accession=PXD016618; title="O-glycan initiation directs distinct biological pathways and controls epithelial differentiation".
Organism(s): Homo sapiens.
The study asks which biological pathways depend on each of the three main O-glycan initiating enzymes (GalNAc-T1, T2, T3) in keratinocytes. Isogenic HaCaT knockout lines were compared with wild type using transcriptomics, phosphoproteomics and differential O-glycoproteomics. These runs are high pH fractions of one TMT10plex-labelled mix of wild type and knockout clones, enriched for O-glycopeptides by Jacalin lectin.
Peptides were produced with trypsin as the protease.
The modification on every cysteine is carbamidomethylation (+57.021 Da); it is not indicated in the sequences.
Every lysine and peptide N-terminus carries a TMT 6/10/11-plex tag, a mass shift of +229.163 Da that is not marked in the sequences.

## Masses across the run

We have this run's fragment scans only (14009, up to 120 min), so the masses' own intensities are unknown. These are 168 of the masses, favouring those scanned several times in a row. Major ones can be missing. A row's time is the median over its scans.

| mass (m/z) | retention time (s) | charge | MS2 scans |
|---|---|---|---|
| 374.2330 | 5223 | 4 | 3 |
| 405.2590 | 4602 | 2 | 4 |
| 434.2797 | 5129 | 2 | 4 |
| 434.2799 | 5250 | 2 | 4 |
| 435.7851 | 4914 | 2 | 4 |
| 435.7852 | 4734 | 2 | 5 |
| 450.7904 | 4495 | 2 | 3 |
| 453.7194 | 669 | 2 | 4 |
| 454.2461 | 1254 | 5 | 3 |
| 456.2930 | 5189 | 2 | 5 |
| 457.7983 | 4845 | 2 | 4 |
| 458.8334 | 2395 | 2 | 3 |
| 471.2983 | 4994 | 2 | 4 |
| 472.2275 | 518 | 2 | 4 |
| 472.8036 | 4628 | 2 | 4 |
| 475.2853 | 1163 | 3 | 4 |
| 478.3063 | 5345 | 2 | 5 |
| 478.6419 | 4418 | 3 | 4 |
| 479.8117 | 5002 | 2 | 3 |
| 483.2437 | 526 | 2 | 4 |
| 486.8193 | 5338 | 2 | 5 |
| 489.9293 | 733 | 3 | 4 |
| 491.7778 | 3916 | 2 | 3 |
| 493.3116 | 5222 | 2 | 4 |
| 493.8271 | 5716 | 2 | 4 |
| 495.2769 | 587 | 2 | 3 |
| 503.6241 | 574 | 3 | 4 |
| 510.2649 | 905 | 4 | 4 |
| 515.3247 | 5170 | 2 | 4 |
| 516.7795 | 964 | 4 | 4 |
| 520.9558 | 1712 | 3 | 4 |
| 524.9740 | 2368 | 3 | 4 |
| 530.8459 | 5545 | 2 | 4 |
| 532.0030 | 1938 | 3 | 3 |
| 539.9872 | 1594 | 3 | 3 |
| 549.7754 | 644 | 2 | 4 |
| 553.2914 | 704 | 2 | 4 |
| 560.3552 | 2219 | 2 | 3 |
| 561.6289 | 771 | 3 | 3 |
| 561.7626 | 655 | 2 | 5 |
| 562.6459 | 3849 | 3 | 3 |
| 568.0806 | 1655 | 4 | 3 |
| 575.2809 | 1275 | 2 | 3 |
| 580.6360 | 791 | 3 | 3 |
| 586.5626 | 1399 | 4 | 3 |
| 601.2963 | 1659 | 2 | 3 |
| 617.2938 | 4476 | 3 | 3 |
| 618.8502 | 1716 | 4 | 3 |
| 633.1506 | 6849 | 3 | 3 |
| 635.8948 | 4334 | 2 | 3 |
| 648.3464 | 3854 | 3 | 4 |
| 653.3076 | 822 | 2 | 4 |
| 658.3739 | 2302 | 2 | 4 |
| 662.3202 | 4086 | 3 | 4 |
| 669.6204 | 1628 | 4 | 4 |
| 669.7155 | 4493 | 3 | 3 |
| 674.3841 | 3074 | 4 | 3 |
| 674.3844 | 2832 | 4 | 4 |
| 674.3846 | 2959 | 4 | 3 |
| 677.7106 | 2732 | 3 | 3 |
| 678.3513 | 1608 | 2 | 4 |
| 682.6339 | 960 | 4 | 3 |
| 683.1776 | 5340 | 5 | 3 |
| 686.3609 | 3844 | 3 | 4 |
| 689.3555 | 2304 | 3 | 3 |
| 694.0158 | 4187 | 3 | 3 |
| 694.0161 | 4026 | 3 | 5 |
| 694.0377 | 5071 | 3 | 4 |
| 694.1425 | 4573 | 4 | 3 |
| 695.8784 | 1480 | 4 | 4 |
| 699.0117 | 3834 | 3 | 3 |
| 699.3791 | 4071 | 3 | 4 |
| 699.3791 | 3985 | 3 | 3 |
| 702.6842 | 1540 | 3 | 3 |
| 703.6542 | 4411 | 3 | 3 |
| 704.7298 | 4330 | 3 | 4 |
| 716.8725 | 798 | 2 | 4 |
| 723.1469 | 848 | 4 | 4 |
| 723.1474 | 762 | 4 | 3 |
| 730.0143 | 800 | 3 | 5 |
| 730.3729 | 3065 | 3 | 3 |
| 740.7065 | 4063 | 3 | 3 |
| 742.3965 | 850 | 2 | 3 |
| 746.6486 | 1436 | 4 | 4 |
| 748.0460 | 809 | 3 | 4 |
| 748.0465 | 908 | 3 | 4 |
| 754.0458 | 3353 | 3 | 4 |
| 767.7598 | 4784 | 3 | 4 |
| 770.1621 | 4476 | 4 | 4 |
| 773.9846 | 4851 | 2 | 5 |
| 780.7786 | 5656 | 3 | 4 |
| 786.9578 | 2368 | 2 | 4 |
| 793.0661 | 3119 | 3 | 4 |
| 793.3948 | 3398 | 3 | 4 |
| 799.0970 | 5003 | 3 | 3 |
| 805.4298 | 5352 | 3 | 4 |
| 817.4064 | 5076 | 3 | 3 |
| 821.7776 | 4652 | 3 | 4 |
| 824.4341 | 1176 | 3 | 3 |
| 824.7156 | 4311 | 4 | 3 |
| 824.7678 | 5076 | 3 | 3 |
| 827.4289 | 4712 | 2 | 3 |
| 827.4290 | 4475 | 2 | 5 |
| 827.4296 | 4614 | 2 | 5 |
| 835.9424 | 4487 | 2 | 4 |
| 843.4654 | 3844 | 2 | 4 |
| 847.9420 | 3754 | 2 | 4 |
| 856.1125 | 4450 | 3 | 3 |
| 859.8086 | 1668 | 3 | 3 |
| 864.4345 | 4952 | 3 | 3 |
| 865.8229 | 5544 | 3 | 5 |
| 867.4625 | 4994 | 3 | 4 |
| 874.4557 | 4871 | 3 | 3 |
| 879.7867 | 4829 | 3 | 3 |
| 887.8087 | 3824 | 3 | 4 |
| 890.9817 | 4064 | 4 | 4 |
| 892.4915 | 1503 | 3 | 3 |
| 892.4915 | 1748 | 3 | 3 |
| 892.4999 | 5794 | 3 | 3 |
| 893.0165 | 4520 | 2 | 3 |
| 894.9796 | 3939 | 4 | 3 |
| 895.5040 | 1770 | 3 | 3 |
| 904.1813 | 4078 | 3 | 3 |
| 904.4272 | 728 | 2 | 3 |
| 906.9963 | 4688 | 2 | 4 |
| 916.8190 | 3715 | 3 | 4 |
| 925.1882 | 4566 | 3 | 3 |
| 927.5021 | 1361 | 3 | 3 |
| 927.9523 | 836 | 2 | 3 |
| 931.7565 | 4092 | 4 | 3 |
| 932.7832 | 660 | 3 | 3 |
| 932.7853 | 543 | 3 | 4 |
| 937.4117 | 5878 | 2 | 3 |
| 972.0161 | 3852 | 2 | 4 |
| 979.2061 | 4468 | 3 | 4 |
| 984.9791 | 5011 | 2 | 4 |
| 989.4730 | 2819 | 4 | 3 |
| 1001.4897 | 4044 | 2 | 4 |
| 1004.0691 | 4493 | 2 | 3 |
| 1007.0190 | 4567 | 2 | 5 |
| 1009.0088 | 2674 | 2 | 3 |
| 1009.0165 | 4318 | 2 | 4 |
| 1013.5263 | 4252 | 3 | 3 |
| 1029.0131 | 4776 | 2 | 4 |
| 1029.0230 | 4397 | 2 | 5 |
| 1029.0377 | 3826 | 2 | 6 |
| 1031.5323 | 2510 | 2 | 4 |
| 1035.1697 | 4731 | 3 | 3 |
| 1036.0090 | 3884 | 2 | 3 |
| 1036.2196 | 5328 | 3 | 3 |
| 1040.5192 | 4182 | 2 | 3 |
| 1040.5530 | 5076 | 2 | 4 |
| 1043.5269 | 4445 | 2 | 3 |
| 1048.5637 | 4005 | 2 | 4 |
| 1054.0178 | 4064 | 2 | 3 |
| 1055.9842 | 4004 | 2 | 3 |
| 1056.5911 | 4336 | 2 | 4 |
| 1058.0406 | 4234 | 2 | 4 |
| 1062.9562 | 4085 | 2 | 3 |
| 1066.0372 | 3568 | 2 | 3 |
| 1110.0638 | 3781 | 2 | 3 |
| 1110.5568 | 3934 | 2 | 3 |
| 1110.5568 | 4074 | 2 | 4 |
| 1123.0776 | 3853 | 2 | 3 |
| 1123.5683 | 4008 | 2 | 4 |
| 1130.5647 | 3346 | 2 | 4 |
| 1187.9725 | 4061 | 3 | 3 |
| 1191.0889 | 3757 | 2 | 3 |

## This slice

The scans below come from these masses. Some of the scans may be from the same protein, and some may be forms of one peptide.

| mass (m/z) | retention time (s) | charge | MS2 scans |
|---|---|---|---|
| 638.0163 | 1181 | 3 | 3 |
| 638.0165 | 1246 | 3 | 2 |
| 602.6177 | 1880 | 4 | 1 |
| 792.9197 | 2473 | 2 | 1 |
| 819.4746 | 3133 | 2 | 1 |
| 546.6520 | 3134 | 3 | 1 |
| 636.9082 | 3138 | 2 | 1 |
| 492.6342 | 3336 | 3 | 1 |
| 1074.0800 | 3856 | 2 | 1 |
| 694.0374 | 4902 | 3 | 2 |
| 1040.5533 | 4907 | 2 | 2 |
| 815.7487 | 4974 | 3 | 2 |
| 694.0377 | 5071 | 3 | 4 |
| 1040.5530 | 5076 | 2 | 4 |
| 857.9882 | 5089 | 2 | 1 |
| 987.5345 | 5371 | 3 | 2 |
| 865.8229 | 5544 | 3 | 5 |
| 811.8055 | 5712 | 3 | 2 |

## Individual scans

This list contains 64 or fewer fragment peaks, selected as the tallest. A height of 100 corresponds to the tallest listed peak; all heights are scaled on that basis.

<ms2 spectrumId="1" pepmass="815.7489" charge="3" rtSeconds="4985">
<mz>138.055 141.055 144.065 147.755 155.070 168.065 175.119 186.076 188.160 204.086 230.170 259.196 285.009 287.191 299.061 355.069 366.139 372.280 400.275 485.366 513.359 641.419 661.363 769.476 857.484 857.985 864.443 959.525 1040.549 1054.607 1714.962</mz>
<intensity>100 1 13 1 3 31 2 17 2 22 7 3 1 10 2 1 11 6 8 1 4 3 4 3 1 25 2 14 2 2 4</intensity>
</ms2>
Annotation:
| m/z | ion |
|---|---|
| 175.119 | y1 |
| 661.363 | y6 |
| 287.191 | b1 |
| 400.275 | b2 |
| 513.359 | b3 |
| 641.419 | b4 |
| 769.476 | b5 |
| 1054.607 | b8 |
| 259.196 | a1 |
| 372.280 | a2 |
| 485.366 | a3 |
| 138.055 | HexNAc fragment |
| 144.065 | HexNAc fragment |
| 168.065 | HexNAc-2H2O |
| 186.076 | HexNAc-H2O |
| 204.086 | HexNAc |
| 366.139 | HexHexNAc |
| 857.985 | Y0^2 |
| 959.525 | Y1^2 |
| 1714.962 | Y0 |
| 230.170 | tag ion |
Candidate: GLLQQIGDALSSQR and O-linked sugar of composition HexNAc2Hex2 (+730.264 Da), position not fixed by the fragments, 90%
Protein: Alpha-1,3-mannosyl-glycoprotein 2-beta-N-acetylglucosaminyltransferase (MGAT1, P26572)

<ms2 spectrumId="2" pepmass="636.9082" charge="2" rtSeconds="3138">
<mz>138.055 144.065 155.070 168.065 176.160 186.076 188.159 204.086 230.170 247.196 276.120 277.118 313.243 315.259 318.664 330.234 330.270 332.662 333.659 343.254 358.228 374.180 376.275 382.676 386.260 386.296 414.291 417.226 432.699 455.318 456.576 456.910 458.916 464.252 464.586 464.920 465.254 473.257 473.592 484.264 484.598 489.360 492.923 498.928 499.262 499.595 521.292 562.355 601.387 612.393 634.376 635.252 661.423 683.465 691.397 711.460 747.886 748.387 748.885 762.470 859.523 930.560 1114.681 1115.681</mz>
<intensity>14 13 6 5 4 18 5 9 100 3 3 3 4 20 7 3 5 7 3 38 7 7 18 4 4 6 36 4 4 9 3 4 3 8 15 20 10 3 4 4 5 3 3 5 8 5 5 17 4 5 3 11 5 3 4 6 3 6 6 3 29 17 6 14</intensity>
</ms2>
Annotation:
| m/z | ion |
|---|---|
| 376.275 | y1 |
| 562.355 | y2 |
| 661.423 | y3 |
| 762.470 | y4 |
| 859.523 | y5 |
| 930.560 | y6 |
| 343.254 | b1 |
| 414.291 | b2 |
| 612.393 | b4 |
| 711.460 | b5 |
| 315.259 | a1 |
| 386.296 | a2 |
| 683.465 | a5 |
| 230.170 | tag ion |
Candidate: IAPTVWK, 99%
Protein: Sulfhydryl oxidase 1 (QSOX1, O00391)

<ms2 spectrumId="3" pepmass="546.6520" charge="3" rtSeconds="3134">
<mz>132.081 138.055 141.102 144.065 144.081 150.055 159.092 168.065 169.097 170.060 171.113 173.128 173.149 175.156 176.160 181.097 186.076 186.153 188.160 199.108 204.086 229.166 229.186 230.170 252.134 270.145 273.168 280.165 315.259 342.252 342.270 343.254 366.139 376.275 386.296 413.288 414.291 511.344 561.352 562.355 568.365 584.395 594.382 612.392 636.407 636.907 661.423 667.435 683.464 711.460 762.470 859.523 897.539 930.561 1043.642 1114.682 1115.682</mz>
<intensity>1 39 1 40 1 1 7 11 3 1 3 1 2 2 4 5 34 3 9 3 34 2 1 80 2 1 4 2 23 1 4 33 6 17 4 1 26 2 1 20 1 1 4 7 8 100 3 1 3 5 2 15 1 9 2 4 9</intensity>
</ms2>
Annotation:
| m/z | ion |
|---|---|
| 376.275 | y1 |
| 562.355 | y2 |
| 661.423 | y3 |
| 762.470 | y4 |
| 859.523 | y5 |
| 930.561 | y6 |
| 343.254 | b1 |
| 414.291 | b2 |
| 511.344 | b3 |
| 612.392 | b4 |
| 711.460 | b5 |
| 897.539 | b6 |
| 273.168 | y2-NH3^2 |
| 594.382 | b4-H2O |
| 315.259 | a1 |
| 386.296 | a2 |
| 584.395 | a4 |
| 683.464 | a5 |
| 138.055 | HexNAc fragment |
| 144.065 | HexNAc fragment |
| 168.065 | HexNAc-2H2O |
| 186.076 | HexNAc-H2O |
| 204.086 | HexNAc |
| 366.139 | HexHexNAc |
| 636.907 | Y0^2 |
| 141.102 | int. AP-CO |
| 169.097 | int. AP |
| 171.113 | int. PT-CO |
| 181.097 | int. PT-H2O |
| 199.108 | int. PT |
| 252.134 | int. APT-H2O |
| 270.145 | int. APT |
| 159.092 | immonium W |
| 230.170 | tag ion |
Candidate: IAPT(O-HexNAc1Hex1)VWK, 90%
Protein: Sulfhydryl oxidase 1 (QSOX1, O00391)

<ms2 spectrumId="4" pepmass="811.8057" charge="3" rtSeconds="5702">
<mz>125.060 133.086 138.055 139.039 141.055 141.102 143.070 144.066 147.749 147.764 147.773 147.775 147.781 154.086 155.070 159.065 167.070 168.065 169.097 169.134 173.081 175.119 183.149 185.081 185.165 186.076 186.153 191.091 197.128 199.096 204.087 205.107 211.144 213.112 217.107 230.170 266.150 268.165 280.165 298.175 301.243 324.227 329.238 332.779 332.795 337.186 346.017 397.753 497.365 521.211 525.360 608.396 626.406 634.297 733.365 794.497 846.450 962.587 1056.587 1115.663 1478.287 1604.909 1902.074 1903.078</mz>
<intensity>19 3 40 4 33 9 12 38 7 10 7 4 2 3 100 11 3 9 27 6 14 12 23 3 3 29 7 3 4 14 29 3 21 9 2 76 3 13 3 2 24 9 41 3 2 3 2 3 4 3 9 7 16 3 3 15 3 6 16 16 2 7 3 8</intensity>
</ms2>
Annotation:
| m/z | ion |
|---|---|
| 175.119 | y1 |
| 521.211 | y4 |
| 634.297 | y5 |
| 733.365 | y6 |
| 846.450 | y7 |
| 1056.587 | y9 |
| 1604.909 | y15 |
| 1902.074 | y18 |
| 329.238 | b1 |
| 525.360 | b3 |
| 626.406 | b4 |
| 794.497 | b6 |
| 962.587 | b8 |
| 608.396 | b4-H2O |
| 301.243 | a1 |
| 497.365 | a3 |
| 138.055 | HexNAc fragment |
| 144.066 | HexNAc fragment |
| 168.065 | HexNAc-2H2O |
| 186.076 | HexNAc-H2O |
| 204.087 | HexNAc |
| 1115.663 | Y0^2 |
| 141.102 | int. PA-CO |
| 169.097 | int. PA |
| 169.134 | int. PV-CO |
| 183.149 | int. IP-CO |
| 197.128 | int. PV |
| 211.144 | int. IP |
| 266.150 | int. PAP |
| 268.165 | int. PAV |
| 280.165 | int. PVT-H2O |
| 298.175 | int. PVT |
| 324.227 | int. IPI |
| 337.186 | int. PAPA |
| 230.170 | tag ion |
Candidate: VPVT(O-HexNAc1)PAPAVIPILVIACDR, 90%
Protein: Alpha-1,3-mannosyl-glycoprotein 2-beta-N-acetylglucosaminyltransferase (MGAT1, P26572)

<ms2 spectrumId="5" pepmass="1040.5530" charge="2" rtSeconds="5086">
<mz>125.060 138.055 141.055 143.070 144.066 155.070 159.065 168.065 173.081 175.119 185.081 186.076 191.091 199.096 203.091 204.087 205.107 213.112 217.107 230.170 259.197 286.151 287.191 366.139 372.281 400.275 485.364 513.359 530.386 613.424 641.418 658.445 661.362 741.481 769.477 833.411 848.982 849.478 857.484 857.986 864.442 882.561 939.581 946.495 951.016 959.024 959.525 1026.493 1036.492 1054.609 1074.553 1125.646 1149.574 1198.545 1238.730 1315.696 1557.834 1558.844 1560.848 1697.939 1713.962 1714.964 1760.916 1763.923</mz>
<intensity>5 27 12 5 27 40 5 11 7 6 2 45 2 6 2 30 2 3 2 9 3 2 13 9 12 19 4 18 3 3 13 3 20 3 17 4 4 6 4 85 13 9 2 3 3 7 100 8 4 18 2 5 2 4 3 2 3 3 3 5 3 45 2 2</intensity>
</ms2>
Annotation:
| m/z | ion |
|---|---|
| 175.119 | y1 |
| 661.362 | y6 |
| 833.411 | y8 |
| 946.495 | y9 |
| 1074.553 | y10 |
| 1315.696 | y12 |
| 287.191 | b1 |
| 400.275 | b2 |
| 513.359 | b3 |
| 641.418 | b4 |
| 769.477 | b5 |
| 882.561 | b6 |
| 939.581 | b7 |
| 1054.609 | b8 |
| 1125.646 | b9 |
| 1238.730 | b10 |
| 286.151 | y2-NH3 |
| 259.197 | a1 |
| 372.281 | a2 |
| 485.364 | a3 |
| 613.424 | a4 |
| 741.481 | a5 |
| 138.055 | HexNAc fragment |
| 144.066 | HexNAc fragment |
| 168.065 | HexNAc-2H2O |
| 186.076 | HexNAc-H2O |
| 204.087 | HexNAc |
| 366.139 | HexHexNAc |
| 857.986 | Y0^2 |
| 959.525 | Y1^2 |
| 1714.964 | Y0 |
| 230.170 | tag ion |
Candidate: GLLQQIGDALSSQR, carrying O-linked sugar of composition HexNAc1Hex1 (+365.132 Da) at an undetermined site, 90%
Protein: Alpha-1,3-mannosyl-glycoprotein 2-beta-N-acetylglucosaminyltransferase (MGAT1, P26572)

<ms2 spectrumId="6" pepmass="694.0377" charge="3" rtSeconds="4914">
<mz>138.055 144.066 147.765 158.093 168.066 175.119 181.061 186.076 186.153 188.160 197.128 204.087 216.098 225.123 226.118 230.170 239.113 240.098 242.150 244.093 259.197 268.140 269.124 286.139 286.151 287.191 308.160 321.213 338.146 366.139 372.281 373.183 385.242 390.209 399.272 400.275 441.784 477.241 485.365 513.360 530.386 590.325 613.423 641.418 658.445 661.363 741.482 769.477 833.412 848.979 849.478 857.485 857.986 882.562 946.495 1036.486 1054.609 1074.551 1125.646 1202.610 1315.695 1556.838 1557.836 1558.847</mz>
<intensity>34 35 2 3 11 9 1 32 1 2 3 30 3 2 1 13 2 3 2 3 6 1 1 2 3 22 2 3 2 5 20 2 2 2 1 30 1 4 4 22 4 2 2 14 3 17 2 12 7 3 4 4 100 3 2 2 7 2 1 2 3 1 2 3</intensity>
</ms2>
Annotation:
| m/z | ion |
|---|---|
| 175.119 | y1 |
| 390.209 | y3 |
| 477.241 | y4 |
| 590.325 | y5 |
| 661.363 | y6 |
| 833.412 | y8 |
| 946.495 | y9 |
| 1074.551 | y10 |
| 1202.610 | y11 |
| 1315.695 | y12 |
| 287.191 | b1 |
| 400.275 | b2 |
| 513.360 | b3 |
| 641.418 | b4 |
| 769.477 | b5 |
| 882.562 | b6 |
| 1054.609 | b8 |
| 1125.646 | b9 |
| 158.093 | y1-NH3 |
| 286.151 | y2-NH3 |
| 373.183 | y3-NH3 |
| 259.197 | a1 |
| 372.281 | a2 |
| 485.365 | a3 |
| 613.423 | a4 |
| 741.482 | a5 |
| 138.055 | HexNAc fragment |
| 144.066 | HexNAc fragment |
| 168.066 | HexNAc-2H2O |
| 186.076 | HexNAc-H2O |
| 204.087 | HexNAc |
| 366.139 | HexHexNAc |
| 857.986 | Y0^2 |
| 216.098 | int. SQ |
| 242.150 | int. LQ |
| 244.093 | int. GDA |
| 286.139 | int. IGD |
| 230.170 | tag ion |
Candidate: GLLQQIGDALSSQR plus O-linked sugar of composition HexNAc1Hex1 (+365.132 Da), site not determined, 90%
Protein: Alpha-1,3-mannosyl-glycoprotein 2-beta-N-acetylglucosaminyltransferase (MGAT1, P26572)

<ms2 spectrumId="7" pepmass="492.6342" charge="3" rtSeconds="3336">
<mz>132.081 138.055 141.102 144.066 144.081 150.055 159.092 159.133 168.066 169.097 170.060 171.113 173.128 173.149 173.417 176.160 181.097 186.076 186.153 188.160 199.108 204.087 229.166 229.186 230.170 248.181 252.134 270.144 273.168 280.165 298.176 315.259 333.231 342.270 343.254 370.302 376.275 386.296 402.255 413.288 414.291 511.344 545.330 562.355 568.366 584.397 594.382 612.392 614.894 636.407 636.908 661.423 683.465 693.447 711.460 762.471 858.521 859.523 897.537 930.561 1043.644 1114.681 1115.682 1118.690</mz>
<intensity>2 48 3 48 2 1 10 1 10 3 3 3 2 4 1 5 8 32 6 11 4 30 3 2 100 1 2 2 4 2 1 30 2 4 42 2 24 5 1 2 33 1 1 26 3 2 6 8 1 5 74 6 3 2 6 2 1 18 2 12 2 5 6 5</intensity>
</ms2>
Annotation:
| m/z | ion |
|---|---|
| 376.275 | y1 |
| 562.355 | y2 |
| 661.423 | y3 |
| 762.471 | y4 |
| 859.523 | y5 |
| 930.561 | y6 |
| 343.254 | b1 |
| 414.291 | b2 |
| 511.344 | b3 |
| 612.392 | b4 |
| 711.460 | b5 |
| 897.537 | b6 |
| 545.330 | y2-NH3 |
| 273.168 | y2-NH3^2 |
| 594.382 | b4-H2O |
| 693.447 | b5-H2O |
| 315.259 | a1 |
| 386.296 | a2 |
| 584.397 | a4 |
| 683.465 | a5 |
| 138.055 | HexNAc fragment |
| 144.066 | HexNAc fragment |
| 168.066 | HexNAc-2H2O |
| 186.076 | HexNAc-H2O |
| 204.087 | HexNAc |
| 636.908 | Y0^2 |
| 141.102 | int. AP-CO |
| 169.097 | int. AP |
| 171.113 | int. PT-CO |
| 181.097 | int. PT-H2O |
| 199.108 | int. PT |
| 252.134 | int. APT-H2O |
| 270.144 | int. APT |
| 280.165 | int. PTV-H2O |
| 298.176 | int. PTV |
| 159.092 | immonium W |
| 230.170 | tag ion |
Candidate: IAPT(O-HexNAc1)VWK, 90%
Protein: Sulfhydryl oxidase 1 (QSOX1, O00391)

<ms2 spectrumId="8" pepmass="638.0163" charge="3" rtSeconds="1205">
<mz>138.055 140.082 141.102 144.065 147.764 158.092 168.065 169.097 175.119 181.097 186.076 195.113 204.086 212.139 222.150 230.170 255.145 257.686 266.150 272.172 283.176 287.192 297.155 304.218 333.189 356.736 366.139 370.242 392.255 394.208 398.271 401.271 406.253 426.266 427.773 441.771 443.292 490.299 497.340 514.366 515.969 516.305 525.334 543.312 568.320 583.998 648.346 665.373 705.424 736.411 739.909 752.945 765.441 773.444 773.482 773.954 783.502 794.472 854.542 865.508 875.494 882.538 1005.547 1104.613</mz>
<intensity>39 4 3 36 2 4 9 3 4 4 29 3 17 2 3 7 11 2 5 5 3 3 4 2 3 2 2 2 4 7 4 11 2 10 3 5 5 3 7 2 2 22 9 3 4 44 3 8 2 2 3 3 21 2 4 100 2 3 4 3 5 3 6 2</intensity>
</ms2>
Annotation:
| m/z | ion |
|---|---|
| 175.119 | y1 |
| 272.172 | y2 |
| 568.320 | y5 |
| 665.373 | y6 |
| 333.189 | y6^2 |
| 736.411 | y7 |
| 1005.547 | y10 |
| 1104.613 | y11 |
| 287.192 | b1 |
| 443.292 | b2 |
| 222.150 | b2^2 |
| 406.253 | b6^2 |
| 882.538 | b7 |
| 441.771 | b7^2 |
| 490.299 | b8^2 |
| 158.092 | y1-NH3 |
| 255.145 | y2-NH3 |
| 648.346 | y6-NH3 |
| 426.266 | b2-NH3 |
| 525.334 | b3-NH3 |
| 794.472 | b6-NH3 |
| 865.508 | b7-NH3 |
| 514.366 | a3 |
| 854.542 | a7 |
| 138.055 | HexNAc fragment |
| 144.065 | HexNAc fragment |
| 168.065 | HexNAc-2H2O |
| 186.076 | HexNAc-H2O |
| 204.086 | HexNAc |
| 366.139 | HexHexNAc |
| 516.305 | Y0^3 |
| 583.998 | Y1^3 |
| 773.954 | Y0^2 |
| 875.494 | Y1^2 |
| 141.102 | int. AP-CO |
| 169.097 | int. AP |
| 195.113 | int. PP |
| 266.150 | int. APP |
| 297.155 | int. PAQ |
| 394.208 | int. PPAQ |
| 230.170 | tag ion |
Candidate: GRVPT(O-HexNAc1Hex1)AAPPAQPR, 90%
Protein: Alpha-1,3-mannosyl-glycoprotein 2-beta-N-acetylglucosaminyltransferase (MGAT1, P26572)

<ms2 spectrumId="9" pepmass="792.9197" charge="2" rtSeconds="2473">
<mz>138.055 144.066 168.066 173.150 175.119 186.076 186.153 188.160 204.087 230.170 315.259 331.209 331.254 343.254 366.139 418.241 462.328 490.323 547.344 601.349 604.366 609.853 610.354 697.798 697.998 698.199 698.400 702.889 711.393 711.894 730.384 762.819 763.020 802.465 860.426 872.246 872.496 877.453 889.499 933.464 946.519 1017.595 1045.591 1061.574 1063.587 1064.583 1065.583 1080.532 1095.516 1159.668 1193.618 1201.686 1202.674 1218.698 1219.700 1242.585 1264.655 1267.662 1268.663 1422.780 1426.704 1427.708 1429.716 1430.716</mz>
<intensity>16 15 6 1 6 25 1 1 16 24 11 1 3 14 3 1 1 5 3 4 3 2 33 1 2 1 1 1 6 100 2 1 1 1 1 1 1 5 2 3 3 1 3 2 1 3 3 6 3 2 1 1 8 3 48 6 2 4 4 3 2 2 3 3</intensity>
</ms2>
Annotation:
| m/z | ion |
|---|---|
| 175.119 | y1 |
| 331.209 | y3 |
| 418.241 | y4 |
| 730.384 | y8 |
| 877.453 | y9 |
| 343.254 | b1 |
| 490.323 | b2 |
| 547.344 | b3 |
| 604.366 | b4 |
| 802.465 | b6 |
| 889.499 | b7 |
| 946.519 | b8 |
| 1045.591 | b9 |
| 860.426 | y9-NH3 |
| 315.259 | a1 |
| 462.328 | a2 |
| 1017.595 | a9 |
| 138.055 | HexNAc fragment |
| 144.066 | HexNAc fragment |
| 168.066 | HexNAc-2H2O |
| 186.076 | HexNAc-H2O |
| 204.087 | HexNAc |
| 366.139 | HexHexNAc |
| 610.354 | Y0^2 |
| 711.894 | Y1^2 |
| 1219.700 | Y0 |
| 1422.780 | Y1 |
| 230.170 | tag ion |
Candidate: IFGGPTSGVR + O-linked sugar of composition HexNAc1Hex1 (+365.132 Da) (site open), 90%
Protein: Isoform 3 of Semaphorin-6D (SEMA6D, Q8NFY4-4) (or a close relative)

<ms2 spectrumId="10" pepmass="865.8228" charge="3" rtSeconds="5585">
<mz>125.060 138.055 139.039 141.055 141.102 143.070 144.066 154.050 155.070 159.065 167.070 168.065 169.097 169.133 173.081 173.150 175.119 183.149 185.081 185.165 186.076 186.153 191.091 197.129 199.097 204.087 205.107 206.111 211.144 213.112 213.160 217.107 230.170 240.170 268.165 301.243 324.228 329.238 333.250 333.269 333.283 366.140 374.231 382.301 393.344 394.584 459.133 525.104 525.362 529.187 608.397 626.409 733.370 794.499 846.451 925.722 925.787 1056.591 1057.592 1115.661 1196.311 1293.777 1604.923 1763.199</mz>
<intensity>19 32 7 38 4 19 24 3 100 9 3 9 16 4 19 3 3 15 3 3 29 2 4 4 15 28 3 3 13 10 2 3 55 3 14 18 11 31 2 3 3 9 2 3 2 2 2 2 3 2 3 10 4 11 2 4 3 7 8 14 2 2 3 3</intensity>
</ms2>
Annotation:
| m/z | ion |
|---|---|
| 175.119 | y1 |
| 733.370 | y6 |
| 846.451 | y7 |
| 1056.591 | y9 |
| 1604.923 | y15 |
| 329.238 | b1 |
| 525.362 | b3 |
| 626.409 | b4 |
| 794.499 | b6 |
| 608.397 | b4-H2O |
| 301.243 | a1 |
| 138.055 | HexNAc fragment |
| 144.066 | HexNAc fragment |
| 168.065 | HexNAc-2H2O |
| 186.076 | HexNAc-H2O |
| 204.087 | HexNAc |
| 366.140 | HexHexNAc |
| 1115.661 | Y0^2 |
| 268.165 | int. PAV |
| 324.228 | int. IPI |
| 230.170 | tag ion |
| 1057.592 | y9+i |
Candidate: VPVT(O-HexNAc1Hex1)PAPAVIPILVIACDR, 90%
Protein: Alpha-1,3-mannosyl-glycoprotein 2-beta-N-acetylglucosaminyltransferase (MGAT1, P26572)

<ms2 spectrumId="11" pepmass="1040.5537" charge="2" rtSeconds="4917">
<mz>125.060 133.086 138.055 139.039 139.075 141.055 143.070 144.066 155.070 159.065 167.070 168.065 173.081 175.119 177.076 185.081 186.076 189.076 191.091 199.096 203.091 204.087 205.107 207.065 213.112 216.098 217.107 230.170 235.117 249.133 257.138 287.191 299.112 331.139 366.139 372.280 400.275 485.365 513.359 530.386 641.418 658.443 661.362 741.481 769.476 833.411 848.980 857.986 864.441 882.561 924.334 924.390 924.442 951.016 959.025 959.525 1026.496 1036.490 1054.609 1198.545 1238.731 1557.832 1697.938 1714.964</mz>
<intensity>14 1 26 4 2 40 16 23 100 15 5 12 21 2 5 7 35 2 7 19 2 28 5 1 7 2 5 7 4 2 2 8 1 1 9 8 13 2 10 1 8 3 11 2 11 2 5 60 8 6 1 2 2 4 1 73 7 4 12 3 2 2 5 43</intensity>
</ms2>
Annotation:
| m/z | ion |
|---|---|
| 175.119 | y1 |
| 661.362 | y6 |
| 833.411 | y8 |
| 287.191 | b1 |
| 400.275 | b2 |
| 513.359 | b3 |
| 641.418 | b4 |
| 769.476 | b5 |
| 882.561 | b6 |
| 1054.609 | b8 |
| 1238.731 | b10 |
| 372.280 | a2 |
| 485.365 | a3 |
| 741.481 | a5 |
| 138.055 | HexNAc fragment |
| 144.066 | HexNAc fragment |
| 168.065 | HexNAc-2H2O |
| 186.076 | HexNAc-H2O |
| 204.087 | HexNAc |
| 366.139 | HexHexNAc |
| 857.986 | Y0^2 |
| 959.525 | Y1^2 |
| 1714.964 | Y0 |
| 216.098 | int. SQ |
| 230.170 | tag ion |
Candidate: GLLQQIGDALSSQR + O-linked sugar of composition HexNAc1Hex1 (+365.132 Da) (site open), 90%
Protein: Alpha-1,3-mannosyl-glycoprotein 2-beta-N-acetylglucosaminyltransferase (MGAT1, P26572)

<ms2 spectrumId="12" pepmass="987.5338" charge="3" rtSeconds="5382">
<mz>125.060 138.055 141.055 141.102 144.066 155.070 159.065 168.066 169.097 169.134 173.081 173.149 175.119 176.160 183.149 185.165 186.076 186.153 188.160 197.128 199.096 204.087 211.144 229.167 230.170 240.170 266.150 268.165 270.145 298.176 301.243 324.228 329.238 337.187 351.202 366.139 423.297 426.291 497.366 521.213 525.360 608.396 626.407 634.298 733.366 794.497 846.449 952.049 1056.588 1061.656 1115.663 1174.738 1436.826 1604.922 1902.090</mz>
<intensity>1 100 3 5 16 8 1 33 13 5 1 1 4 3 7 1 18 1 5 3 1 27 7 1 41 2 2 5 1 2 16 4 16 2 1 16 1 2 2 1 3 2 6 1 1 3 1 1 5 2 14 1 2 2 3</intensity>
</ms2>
Annotation:
| m/z | ion |
|---|---|
| 175.119 | y1 |
| 521.213 | y4 |
| 634.298 | y5 |
| 733.366 | y6 |
| 846.449 | y7 |
| 1056.588 | y9 |
| 1436.826 | y13 |
| 1604.922 | y15 |
| 1902.090 | y18 |
| 329.238 | b1 |
| 426.291 | b2 |
| 525.360 | b3 |
| 626.407 | b4 |
| 794.497 | b6 |
| 1061.656 | b9 |
| 1174.738 | b10 |
| 608.396 | b4-H2O |
| 301.243 | a1 |
| 497.366 | a3 |
| 138.055 | HexNAc fragment |
| 144.066 | HexNAc fragment |
| 168.066 | HexNAc-2H2O |
| 186.076 | HexNAc-H2O |
| 204.087 | HexNAc |
| 366.139 | HexHexNAc |
| 1115.663 | Y0^2 |
| 141.102 | int. PA-CO |
| 169.097 | int. PA |
| 169.134 | int. PV-CO |
| 183.149 | int. IP-CO |
| 197.128 | int. PV |
| 211.144 | int. IP |
| 266.150 | int. PAP |
| 268.165 | int. PAV |
| 270.145 | int. TPA |
| 298.176 | int. PVT |
| 324.228 | int. IPI |
| 337.187 | int. PAPA |
| 423.297 | int. VIPI |
| 230.170 | tag ion |
Candidate: VPVT(O-HexNAc2Hex2)PAPAVIPILVIACDR, 90%
Protein: Alpha-1,3-mannosyl-glycoprotein 2-beta-N-acetylglucosaminyltransferase (MGAT1, P26572)

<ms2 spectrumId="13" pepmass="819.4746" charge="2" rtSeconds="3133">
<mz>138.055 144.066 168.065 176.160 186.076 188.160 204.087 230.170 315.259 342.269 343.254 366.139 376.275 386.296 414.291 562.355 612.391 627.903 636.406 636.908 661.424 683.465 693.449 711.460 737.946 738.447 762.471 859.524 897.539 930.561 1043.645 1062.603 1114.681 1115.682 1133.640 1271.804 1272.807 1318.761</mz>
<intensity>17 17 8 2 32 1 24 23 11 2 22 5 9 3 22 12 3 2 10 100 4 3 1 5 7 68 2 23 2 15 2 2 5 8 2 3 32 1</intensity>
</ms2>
Annotation:
| m/z | ion |
|---|---|
| 376.275 | y1 |
| 562.355 | y2 |
| 661.424 | y3 |
| 762.471 | y4 |
| 859.524 | y5 |
| 930.561 | y6 |
| 343.254 | b1 |
| 414.291 | b2 |
| 612.391 | b4 |
| 711.460 | b5 |
| 897.539 | b6 |
| 693.449 | b5-H2O |
| 315.259 | a1 |
| 386.296 | a2 |
| 683.465 | a5 |
| 138.055 | HexNAc fragment |
| 144.066 | HexNAc fragment |
| 168.065 | HexNAc-2H2O |
| 186.076 | HexNAc-H2O |
| 204.087 | HexNAc |
| 366.139 | HexHexNAc |
| 636.908 | Y0^2 |
| 738.447 | Y1^2 |
| 1272.807 | Y0 |
| 230.170 | tag ion |
Candidate: IAPT(O-HexNAc1Hex1)VWK, 90%
Protein: Sulfhydryl oxidase 1 (QSOX1, O00391)

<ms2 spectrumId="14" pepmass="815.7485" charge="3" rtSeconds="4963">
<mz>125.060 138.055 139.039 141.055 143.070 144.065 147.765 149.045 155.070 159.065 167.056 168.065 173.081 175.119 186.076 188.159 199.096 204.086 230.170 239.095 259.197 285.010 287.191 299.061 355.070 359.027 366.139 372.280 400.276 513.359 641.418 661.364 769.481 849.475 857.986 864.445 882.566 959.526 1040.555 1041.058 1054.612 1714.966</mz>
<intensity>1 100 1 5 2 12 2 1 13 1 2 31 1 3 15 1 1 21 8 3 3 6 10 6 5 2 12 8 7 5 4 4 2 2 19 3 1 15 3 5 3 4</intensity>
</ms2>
Annotation:
| m/z | ion |
|---|---|
| 175.119 | y1 |
| 661.364 | y6 |
| 287.191 | b1 |
| 400.276 | b2 |
| 513.359 | b3 |
| 641.418 | b4 |
| 769.481 | b5 |
| 882.566 | b6 |
| 1054.612 | b8 |
| 259.197 | a1 |
| 372.280 | a2 |
| 138.055 | HexNAc fragment |
| 144.065 | HexNAc fragment |
| 168.065 | HexNAc-2H2O |
| 186.076 | HexNAc-H2O |
| 204.086 | HexNAc |
| 366.139 | HexHexNAc |
| 857.986 | Y0^2 |
| 959.526 | Y1^2 |
| 1714.966 | Y0 |
| 230.170 | tag ion |
Candidate: GLLQQIGDALSSQR + O-linked sugar of composition HexNAc2Hex2 (+730.264 Da) (site open), 90%
Protein: Alpha-1,3-mannosyl-glycoprotein 2-beta-N-acetylglucosaminyltransferase (MGAT1, P26572)

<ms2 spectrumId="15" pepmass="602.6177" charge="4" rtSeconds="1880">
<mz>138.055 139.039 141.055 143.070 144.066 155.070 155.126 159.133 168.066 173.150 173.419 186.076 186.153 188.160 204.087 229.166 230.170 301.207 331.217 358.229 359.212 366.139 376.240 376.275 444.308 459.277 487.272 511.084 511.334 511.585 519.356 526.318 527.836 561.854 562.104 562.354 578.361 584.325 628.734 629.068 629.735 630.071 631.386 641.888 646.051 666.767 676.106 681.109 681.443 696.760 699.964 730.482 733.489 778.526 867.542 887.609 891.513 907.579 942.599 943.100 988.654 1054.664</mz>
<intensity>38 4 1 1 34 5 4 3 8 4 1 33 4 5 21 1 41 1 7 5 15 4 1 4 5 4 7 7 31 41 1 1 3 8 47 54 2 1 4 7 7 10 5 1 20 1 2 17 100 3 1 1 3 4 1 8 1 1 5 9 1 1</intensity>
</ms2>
Annotation:
| m/z | ion |
|---|---|
| 376.275 | y1 |
| 887.609 | y4 |
| 444.308 | y4^2 |
| 988.654 | y5 |
| 778.526 | y8^2 |
| 519.356 | y8^3 |
| 359.212 | b1 |
| 487.272 | b2 |
| 584.325 | b3 |
| 1054.664 | b5 |
| 527.836 | b5^2 |
| 578.361 | b6^2 |
| 331.217 | a1 |
| 459.277 | a2 |
| 138.055 | HexNAc fragment |
| 144.066 | HexNAc fragment |
| 168.066 | HexNAc-2H2O |
| 186.076 | HexNAc-H2O |
| 204.087 | HexNAc |
| 366.139 | HexHexNAc |
| 511.334 | Y0^4 |
| 562.104 | Y1^4 |
| 681.443 | Y0^3 |
| 230.170 | tag ion |
| 511.585 | Y0^4+i |
| 562.354 | Y1^4+i |
Candidate: EQPLKT(O-HexNAc1Hex1)PGKK, 90%
Protein: Parathyroid hormone-related protein (PTHLH, P12272)

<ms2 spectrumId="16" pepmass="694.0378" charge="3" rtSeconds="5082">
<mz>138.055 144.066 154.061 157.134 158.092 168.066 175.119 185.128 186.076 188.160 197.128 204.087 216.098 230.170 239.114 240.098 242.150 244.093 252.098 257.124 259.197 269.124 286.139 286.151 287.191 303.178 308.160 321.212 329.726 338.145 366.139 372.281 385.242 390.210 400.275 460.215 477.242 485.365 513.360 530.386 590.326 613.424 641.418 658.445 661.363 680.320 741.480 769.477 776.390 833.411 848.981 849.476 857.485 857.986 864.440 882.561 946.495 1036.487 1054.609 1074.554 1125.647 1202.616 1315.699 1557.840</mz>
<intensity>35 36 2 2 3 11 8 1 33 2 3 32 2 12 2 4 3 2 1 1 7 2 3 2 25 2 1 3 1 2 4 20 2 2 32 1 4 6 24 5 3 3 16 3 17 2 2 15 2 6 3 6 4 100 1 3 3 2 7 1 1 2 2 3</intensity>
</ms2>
Annotation:
| m/z | ion |
|---|---|
| 175.119 | y1 |
| 303.178 | y2 |
| 390.210 | y3 |
| 477.242 | y4 |
| 590.326 | y5 |
| 661.363 | y6 |
| 776.390 | y7 |
| 833.411 | y8 |
| 946.495 | y9 |
| 1074.554 | y10 |
| 1202.616 | y11 |
| 1315.699 | y12 |
| 287.191 | b1 |
| 400.275 | b2 |
| 513.360 | b3 |
| 641.418 | b4 |
| 769.477 | b5 |
| 882.561 | b6 |
| 1054.609 | b8 |
| 1125.647 | b9 |
| 158.092 | y1-NH3 |
| 286.151 | y2-NH3 |
| 460.215 | y4-NH3 |
| 259.197 | a1 |
| 372.281 | a2 |
| 485.365 | a3 |
| 613.424 | a4 |
| 741.480 | a5 |
| 138.055 | HexNAc fragment |
| 144.066 | HexNAc fragment |
| 168.066 | HexNAc-2H2O |
| 186.076 | HexNAc-H2O |
| 204.087 | HexNAc |
| 366.139 | HexHexNAc |
| 857.986 | Y0^2 |
| 157.134 | int. AL-CO |
| 185.128 | int. AL |
| 216.098 | int. SQ |
| 242.150 | int. LQ |
| 244.093 | int. GDA |
| 257.124 | int. QQ |
| 286.139 | int. IGD |
| 230.170 | tag ion |
Candidate: GLLQQIGDALSSQR and O-linked sugar of composition HexNAc1Hex1 (+365.132 Da), position not fixed by the fragments, 90%
Protein: Alpha-1,3-mannosyl-glycoprotein 2-beta-N-acetylglucosaminyltransferase (MGAT1, P26572)

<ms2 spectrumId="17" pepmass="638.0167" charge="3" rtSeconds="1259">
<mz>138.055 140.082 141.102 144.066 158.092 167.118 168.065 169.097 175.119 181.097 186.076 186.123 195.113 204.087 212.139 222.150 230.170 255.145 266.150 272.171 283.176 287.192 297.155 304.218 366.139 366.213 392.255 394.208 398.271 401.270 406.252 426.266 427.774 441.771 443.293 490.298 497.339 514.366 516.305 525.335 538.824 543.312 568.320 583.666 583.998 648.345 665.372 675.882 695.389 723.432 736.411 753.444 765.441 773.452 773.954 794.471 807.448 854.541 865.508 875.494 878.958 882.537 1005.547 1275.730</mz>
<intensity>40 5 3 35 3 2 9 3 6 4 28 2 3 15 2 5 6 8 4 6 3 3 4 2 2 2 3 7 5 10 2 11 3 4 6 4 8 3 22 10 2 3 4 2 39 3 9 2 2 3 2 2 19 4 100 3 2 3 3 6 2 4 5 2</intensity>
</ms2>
Annotation:
| m/z | ion |
|---|---|
| 175.119 | y1 |
| 272.171 | y2 |
| 568.320 | y5 |
| 665.372 | y6 |
| 736.411 | y7 |
| 807.448 | y8 |
| 1005.547 | y10 |
| 287.192 | b1 |
| 443.293 | b2 |
| 222.150 | b2^2 |
| 406.252 | b6^2 |
| 882.537 | b7 |
| 441.771 | b7^2 |
| 490.298 | b8^2 |
| 538.824 | b9^2 |
| 1275.730 | b11 |
| 158.092 | y1-NH3 |
| 255.145 | y2-NH3 |
| 648.345 | y6-NH3 |
| 426.266 | b2-NH3 |
| 525.335 | b3-NH3 |
| 723.432 | b5-NH3 |
| 794.471 | b6-NH3 |
| 865.508 | b7-NH3 |
| 514.366 | a3 |
| 854.541 | a7 |
| 138.055 | HexNAc fragment |
| 144.066 | HexNAc fragment |
| 168.065 | HexNAc-2H2O |
| 186.076 | HexNAc-H2O |
| 204.087 | HexNAc |
| 366.139 | HexHexNAc |
| 516.305 | Y0^3 |
| 583.998 | Y1^3 |
| 773.954 | Y0^2 |
| 875.494 | Y1^2 |
| 141.102 | int. AP-CO |
| 167.118 | int. PP-CO |
| 169.097 | int. AP |
| 195.113 | int. PP |
| 266.150 | int. APP |
| 297.155 | int. PAQ |
| 394.208 | int. PPAQ |
| 230.170 | tag ion |
Candidate: GRVPT(O-HexNAc1Hex1)AAPPAQPR, 90%
Protein: Alpha-1,3-mannosyl-glycoprotein 2-beta-N-acetylglucosaminyltransferase (MGAT1, P26572)

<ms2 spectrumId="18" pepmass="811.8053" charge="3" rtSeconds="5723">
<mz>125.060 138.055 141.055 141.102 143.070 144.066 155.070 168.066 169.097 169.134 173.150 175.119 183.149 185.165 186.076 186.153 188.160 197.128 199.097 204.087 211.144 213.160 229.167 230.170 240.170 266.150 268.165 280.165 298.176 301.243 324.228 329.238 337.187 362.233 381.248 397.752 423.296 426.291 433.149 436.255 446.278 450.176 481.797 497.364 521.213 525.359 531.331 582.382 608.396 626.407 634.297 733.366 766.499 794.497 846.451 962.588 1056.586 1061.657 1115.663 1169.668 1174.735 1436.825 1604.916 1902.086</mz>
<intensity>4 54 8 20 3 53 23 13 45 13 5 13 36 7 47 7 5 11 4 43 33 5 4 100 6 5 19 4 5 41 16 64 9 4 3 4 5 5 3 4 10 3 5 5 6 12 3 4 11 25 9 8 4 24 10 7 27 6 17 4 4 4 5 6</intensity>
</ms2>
Annotation:
| m/z | ion |
|---|---|
| 175.119 | y1 |
| 450.176 | y3 |
| 521.213 | y4 |
| 634.297 | y5 |
| 733.366 | y6 |
| 846.451 | y7 |
| 1056.586 | y9 |
| 1169.668 | y10 |
| 1436.825 | y13 |
| 1604.916 | y15 |
| 1902.086 | y18 |
| 329.238 | b1 |
| 426.291 | b2 |
| 525.359 | b3 |
| 626.407 | b4 |
| 794.497 | b6 |
| 962.588 | b8 |
| 1061.657 | b9 |
| 1174.735 | b10 |
| 433.149 | y3-NH3 |
| 608.396 | b4-H2O |
| 301.243 | a1 |
| 497.364 | a3 |
| 766.499 | a6 |
| 138.055 | HexNAc fragment |
| 144.066 | HexNAc fragment |
| 168.066 | HexNAc-2H2O |
| 186.076 | HexNAc-H2O |
| 204.087 | HexNAc |
| 1115.663 | Y0^2 |
| 141.102 | int. PA-CO |
| 169.097 | int. PA |
| 169.134 | int. PV-CO |
| 183.149 | int. IP-CO |
| 185.165 | int. VI-CO |
| 197.128 | int. PV |
| 211.144 | int. IP |
| 213.160 | int. VI |
| 266.150 | int. PAP |
| 268.165 | int. PAV |
| 280.165 | int. PVT-H2O |
| 298.176 | int. PVT |
| 324.228 | int. IPI |
| 337.187 | int. PAPA |
| 381.248 | int. PAVI |
| 423.296 | int. VIPI |
| 436.255 | int. PAPAV |
| 230.170 | tag ion |
Candidate: VPVT(O-HexNAc1)PAPAVIPILVIACDR, 90%
Protein: Alpha-1,3-mannosyl-glycoprotein 2-beta-N-acetylglucosaminyltransferase (MGAT1, P26572)

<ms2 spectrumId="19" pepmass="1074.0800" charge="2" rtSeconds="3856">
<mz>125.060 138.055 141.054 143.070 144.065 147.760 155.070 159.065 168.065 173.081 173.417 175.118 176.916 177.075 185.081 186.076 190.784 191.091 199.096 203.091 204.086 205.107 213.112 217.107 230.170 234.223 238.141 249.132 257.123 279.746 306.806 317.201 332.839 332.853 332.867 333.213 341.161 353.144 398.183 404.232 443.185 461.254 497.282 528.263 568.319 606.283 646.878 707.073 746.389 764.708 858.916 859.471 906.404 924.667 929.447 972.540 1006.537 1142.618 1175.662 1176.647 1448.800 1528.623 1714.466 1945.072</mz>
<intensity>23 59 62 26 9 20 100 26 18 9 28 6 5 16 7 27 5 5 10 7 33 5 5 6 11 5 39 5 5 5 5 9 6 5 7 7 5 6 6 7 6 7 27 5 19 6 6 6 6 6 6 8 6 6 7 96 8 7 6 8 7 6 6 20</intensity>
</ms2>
Annotation:
| m/z | ion |
|---|---|
| 175.118 | y1 |
| 497.282 | y5 |
| 568.319 | y6 |
| 317.201 | b1 |
| 404.232 | b2 |
| 461.254 | b3 |
| 746.389 | b6 |
| 859.471 | b7 |
| 1006.537 | b8 |
| 1176.647 | b10 |
| 138.055 | HexNAc fragment |
| 144.065 | HexNAc fragment |
| 168.065 | HexNAc-2H2O |
| 186.076 | HexNAc-H2O |
| 204.086 | HexNAc |
| 972.540 | Y0^2 |
| 230.170 | tag ion |
Candidate: SSGPTSLFAVTVAPPGAR, carrying O-linked sugar of composition HexNAc1 (+203.079 Da) at an undetermined site, 90%
Protein: Heterogeneous nuclear ribonucleoprotein U (HNRNPU, Q00839)

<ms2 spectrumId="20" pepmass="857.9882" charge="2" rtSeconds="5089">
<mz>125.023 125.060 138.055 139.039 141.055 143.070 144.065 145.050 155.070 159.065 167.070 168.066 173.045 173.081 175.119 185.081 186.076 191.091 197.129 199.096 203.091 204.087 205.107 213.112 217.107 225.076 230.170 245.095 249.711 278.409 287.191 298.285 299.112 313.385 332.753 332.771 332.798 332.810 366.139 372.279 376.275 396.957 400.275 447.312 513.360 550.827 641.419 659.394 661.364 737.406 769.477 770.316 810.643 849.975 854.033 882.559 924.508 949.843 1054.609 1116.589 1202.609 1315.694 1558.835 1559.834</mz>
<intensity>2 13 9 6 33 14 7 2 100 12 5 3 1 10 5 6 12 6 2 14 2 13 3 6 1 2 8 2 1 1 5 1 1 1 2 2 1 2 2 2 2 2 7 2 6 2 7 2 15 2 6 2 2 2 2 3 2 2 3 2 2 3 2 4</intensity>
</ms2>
Annotation:
| m/z | ion |
|---|---|
| 175.119 | y1 |
| 661.364 | y6 |
| 1202.609 | y11 |
| 1315.694 | y12 |
| 287.191 | b1 |
| 400.275 | b2 |
| 513.360 | b3 |
| 641.419 | b4 |
| 769.477 | b5 |
| 882.559 | b6 |
| 1054.609 | b8 |
| 372.279 | a2 |
| 230.170 | tag ion |
Candidate: GLLQQIGDALSSQR, 99%
Protein: Alpha-1,3-mannosyl-glycoprotein 2-beta-N-acetylglucosaminyltransferase (MGAT1, P26572)

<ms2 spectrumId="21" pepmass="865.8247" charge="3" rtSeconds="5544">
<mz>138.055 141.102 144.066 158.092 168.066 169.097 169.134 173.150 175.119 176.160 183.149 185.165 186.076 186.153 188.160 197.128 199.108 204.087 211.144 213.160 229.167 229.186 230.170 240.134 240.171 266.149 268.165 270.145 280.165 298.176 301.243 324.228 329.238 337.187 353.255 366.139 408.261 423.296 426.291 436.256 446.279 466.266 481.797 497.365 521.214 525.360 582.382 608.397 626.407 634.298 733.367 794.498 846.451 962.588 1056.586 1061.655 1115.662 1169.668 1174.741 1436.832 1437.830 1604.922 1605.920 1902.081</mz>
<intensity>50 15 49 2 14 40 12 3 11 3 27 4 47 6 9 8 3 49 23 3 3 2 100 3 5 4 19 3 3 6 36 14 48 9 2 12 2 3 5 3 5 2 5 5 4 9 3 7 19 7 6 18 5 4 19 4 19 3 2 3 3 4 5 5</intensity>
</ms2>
Annotation:
| m/z | ion |
|---|---|
| 175.119 | y1 |
| 521.214 | y4 |
| 634.298 | y5 |
| 733.367 | y6 |
| 846.451 | y7 |
| 1056.586 | y9 |
| 1169.668 | y10 |
| 1436.832 | y13 |
| 1604.922 | y15 |
| 1902.081 | y18 |
| 329.238 | b1 |
| 426.291 | b2 |
| 525.360 | b3 |
| 626.407 | b4 |
| 794.498 | b6 |
| 962.588 | b8 |
| 1061.655 | b9 |
| 1174.741 | b10 |
| 158.092 | y1-NH3 |
| 608.397 | b4-H2O |
| 301.243 | a1 |
| 497.365 | a3 |
| 138.055 | HexNAc fragment |
| 144.066 | HexNAc fragment |
| 168.066 | HexNAc-2H2O |
| 186.076 | HexNAc-H2O |
| 204.087 | HexNAc |
| 366.139 | HexHexNAc |
| 1115.662 | Y0^2 |
| 141.102 | int. PA-CO |
| 169.097 | int. PA |
| 169.134 | int. PV-CO |
| 183.149 | int. IP-CO |
| 185.165 | int. VI-CO |
| 197.128 | int. PV |
| 199.108 | int. TP |
| 211.144 | int. IP |
| 213.160 | int. VI |
| 240.134 | int. APA |
| 266.149 | int. PAP |
| 268.165 | int. PAV |
| 270.145 | int. TPA |
| 280.165 | int. PVT-H2O |
| 298.176 | int. PVT |
| 324.228 | int. IPI |
| 337.187 | int. PAPA |
| 423.296 | int. VIPI |
| 436.256 | int. PAPAV |
| 466.266 | int. PVTPA |
| 230.170 | tag ion |
| 1437.830 | y13+i |
| 1605.920 | y15+i |
Candidate: VPVT(O-HexNAc1Hex1)PAPAVIPILVIACDR, 90%
Protein: Alpha-1,3-mannosyl-glycoprotein 2-beta-N-acetylglucosaminyltransferase (MGAT1, P26572)

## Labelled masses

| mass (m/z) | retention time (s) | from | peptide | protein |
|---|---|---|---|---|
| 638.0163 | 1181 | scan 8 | GRVPT(O-HexNAc1Hex1)AAPPAQPR | MGAT1 |
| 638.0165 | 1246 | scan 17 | GRVPT(O-HexNAc1Hex1)AAPPAQPR | MGAT1 |
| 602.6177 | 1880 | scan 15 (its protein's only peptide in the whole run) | EQPLKT(O-HexNAc1Hex1)PGKK | PTHLH (rests on one peptide) |
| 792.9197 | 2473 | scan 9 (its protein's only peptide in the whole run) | IFGGPTSGVR and O-linked sugar of composition HexNAc1Hex1 (+365.132 Da), position not fixed by the fragments | SEMA6D (or a close relative) (rests on one peptide) |
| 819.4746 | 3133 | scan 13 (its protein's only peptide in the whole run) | IAPT(O-HexNAc1Hex1)VWK | QSOX1 (rests on one peptide) |
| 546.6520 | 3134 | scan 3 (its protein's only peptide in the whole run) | IAPT(O-HexNAc1Hex1)VWK | QSOX1 (rests on one peptide) |
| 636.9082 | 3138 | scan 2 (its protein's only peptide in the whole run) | IAPTVWK | QSOX1 (rests on one peptide) |
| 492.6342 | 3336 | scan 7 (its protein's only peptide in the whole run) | IAPT(O-HexNAc1)VWK | QSOX1 (rests on one peptide) |
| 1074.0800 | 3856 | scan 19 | SSGPTSLFAVTVAPPGAR with O-linked sugar of composition HexNAc1 (+203.079 Da); the site is not settled | HNRNPU |
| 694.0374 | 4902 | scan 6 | GLLQQIGDALSSQR with O-linked sugar of composition HexNAc1Hex1 (+365.132 Da); the site is not settled | MGAT1 |
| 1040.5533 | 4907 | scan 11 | GLLQQIGDALSSQR with O-linked sugar of composition HexNAc1Hex1 (+365.132 Da); the site is not settled | MGAT1 |
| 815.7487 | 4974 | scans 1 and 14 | GLLQQIGDALSSQR, carrying O-linked sugar of composition HexNAc2Hex2 (+730.264 Da) at an undetermined site | MGAT1 |
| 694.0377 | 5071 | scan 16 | GLLQQIGDALSSQR with O-linked sugar of composition HexNAc1Hex1 (+365.132 Da) (unlocalised) | MGAT1 |
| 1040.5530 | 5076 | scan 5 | GLLQQIGDALSSQR and O-linked sugar of composition HexNAc1Hex1 (+365.132 Da), position not fixed by the fragments | MGAT1 |
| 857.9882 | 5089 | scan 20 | GLLQQIGDALSSQR | MGAT1 |
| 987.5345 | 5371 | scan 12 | VPVT(O-HexNAc2Hex2)PAPAVIPILVIACDR | MGAT1 |
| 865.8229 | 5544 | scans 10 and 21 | VPVT(O-HexNAc1Hex1)PAPAVIPILVIACDR | MGAT1 |
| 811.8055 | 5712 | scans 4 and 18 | VPVT(O-HexNAc1)PAPAVIPILVIACDR | MGAT1 |

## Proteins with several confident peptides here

- Scans 1, 4, 5, 6, 8, 10, 11, 12, 14, 16, 17, 18, 20 and 21: 3 peptides of Alpha-1,3-mannosyl-glycoprotein 2-beta-N-acetylglucosaminyltransferase (MGAT1, P26572). These scans cover residues 70-115 of its 445 residues.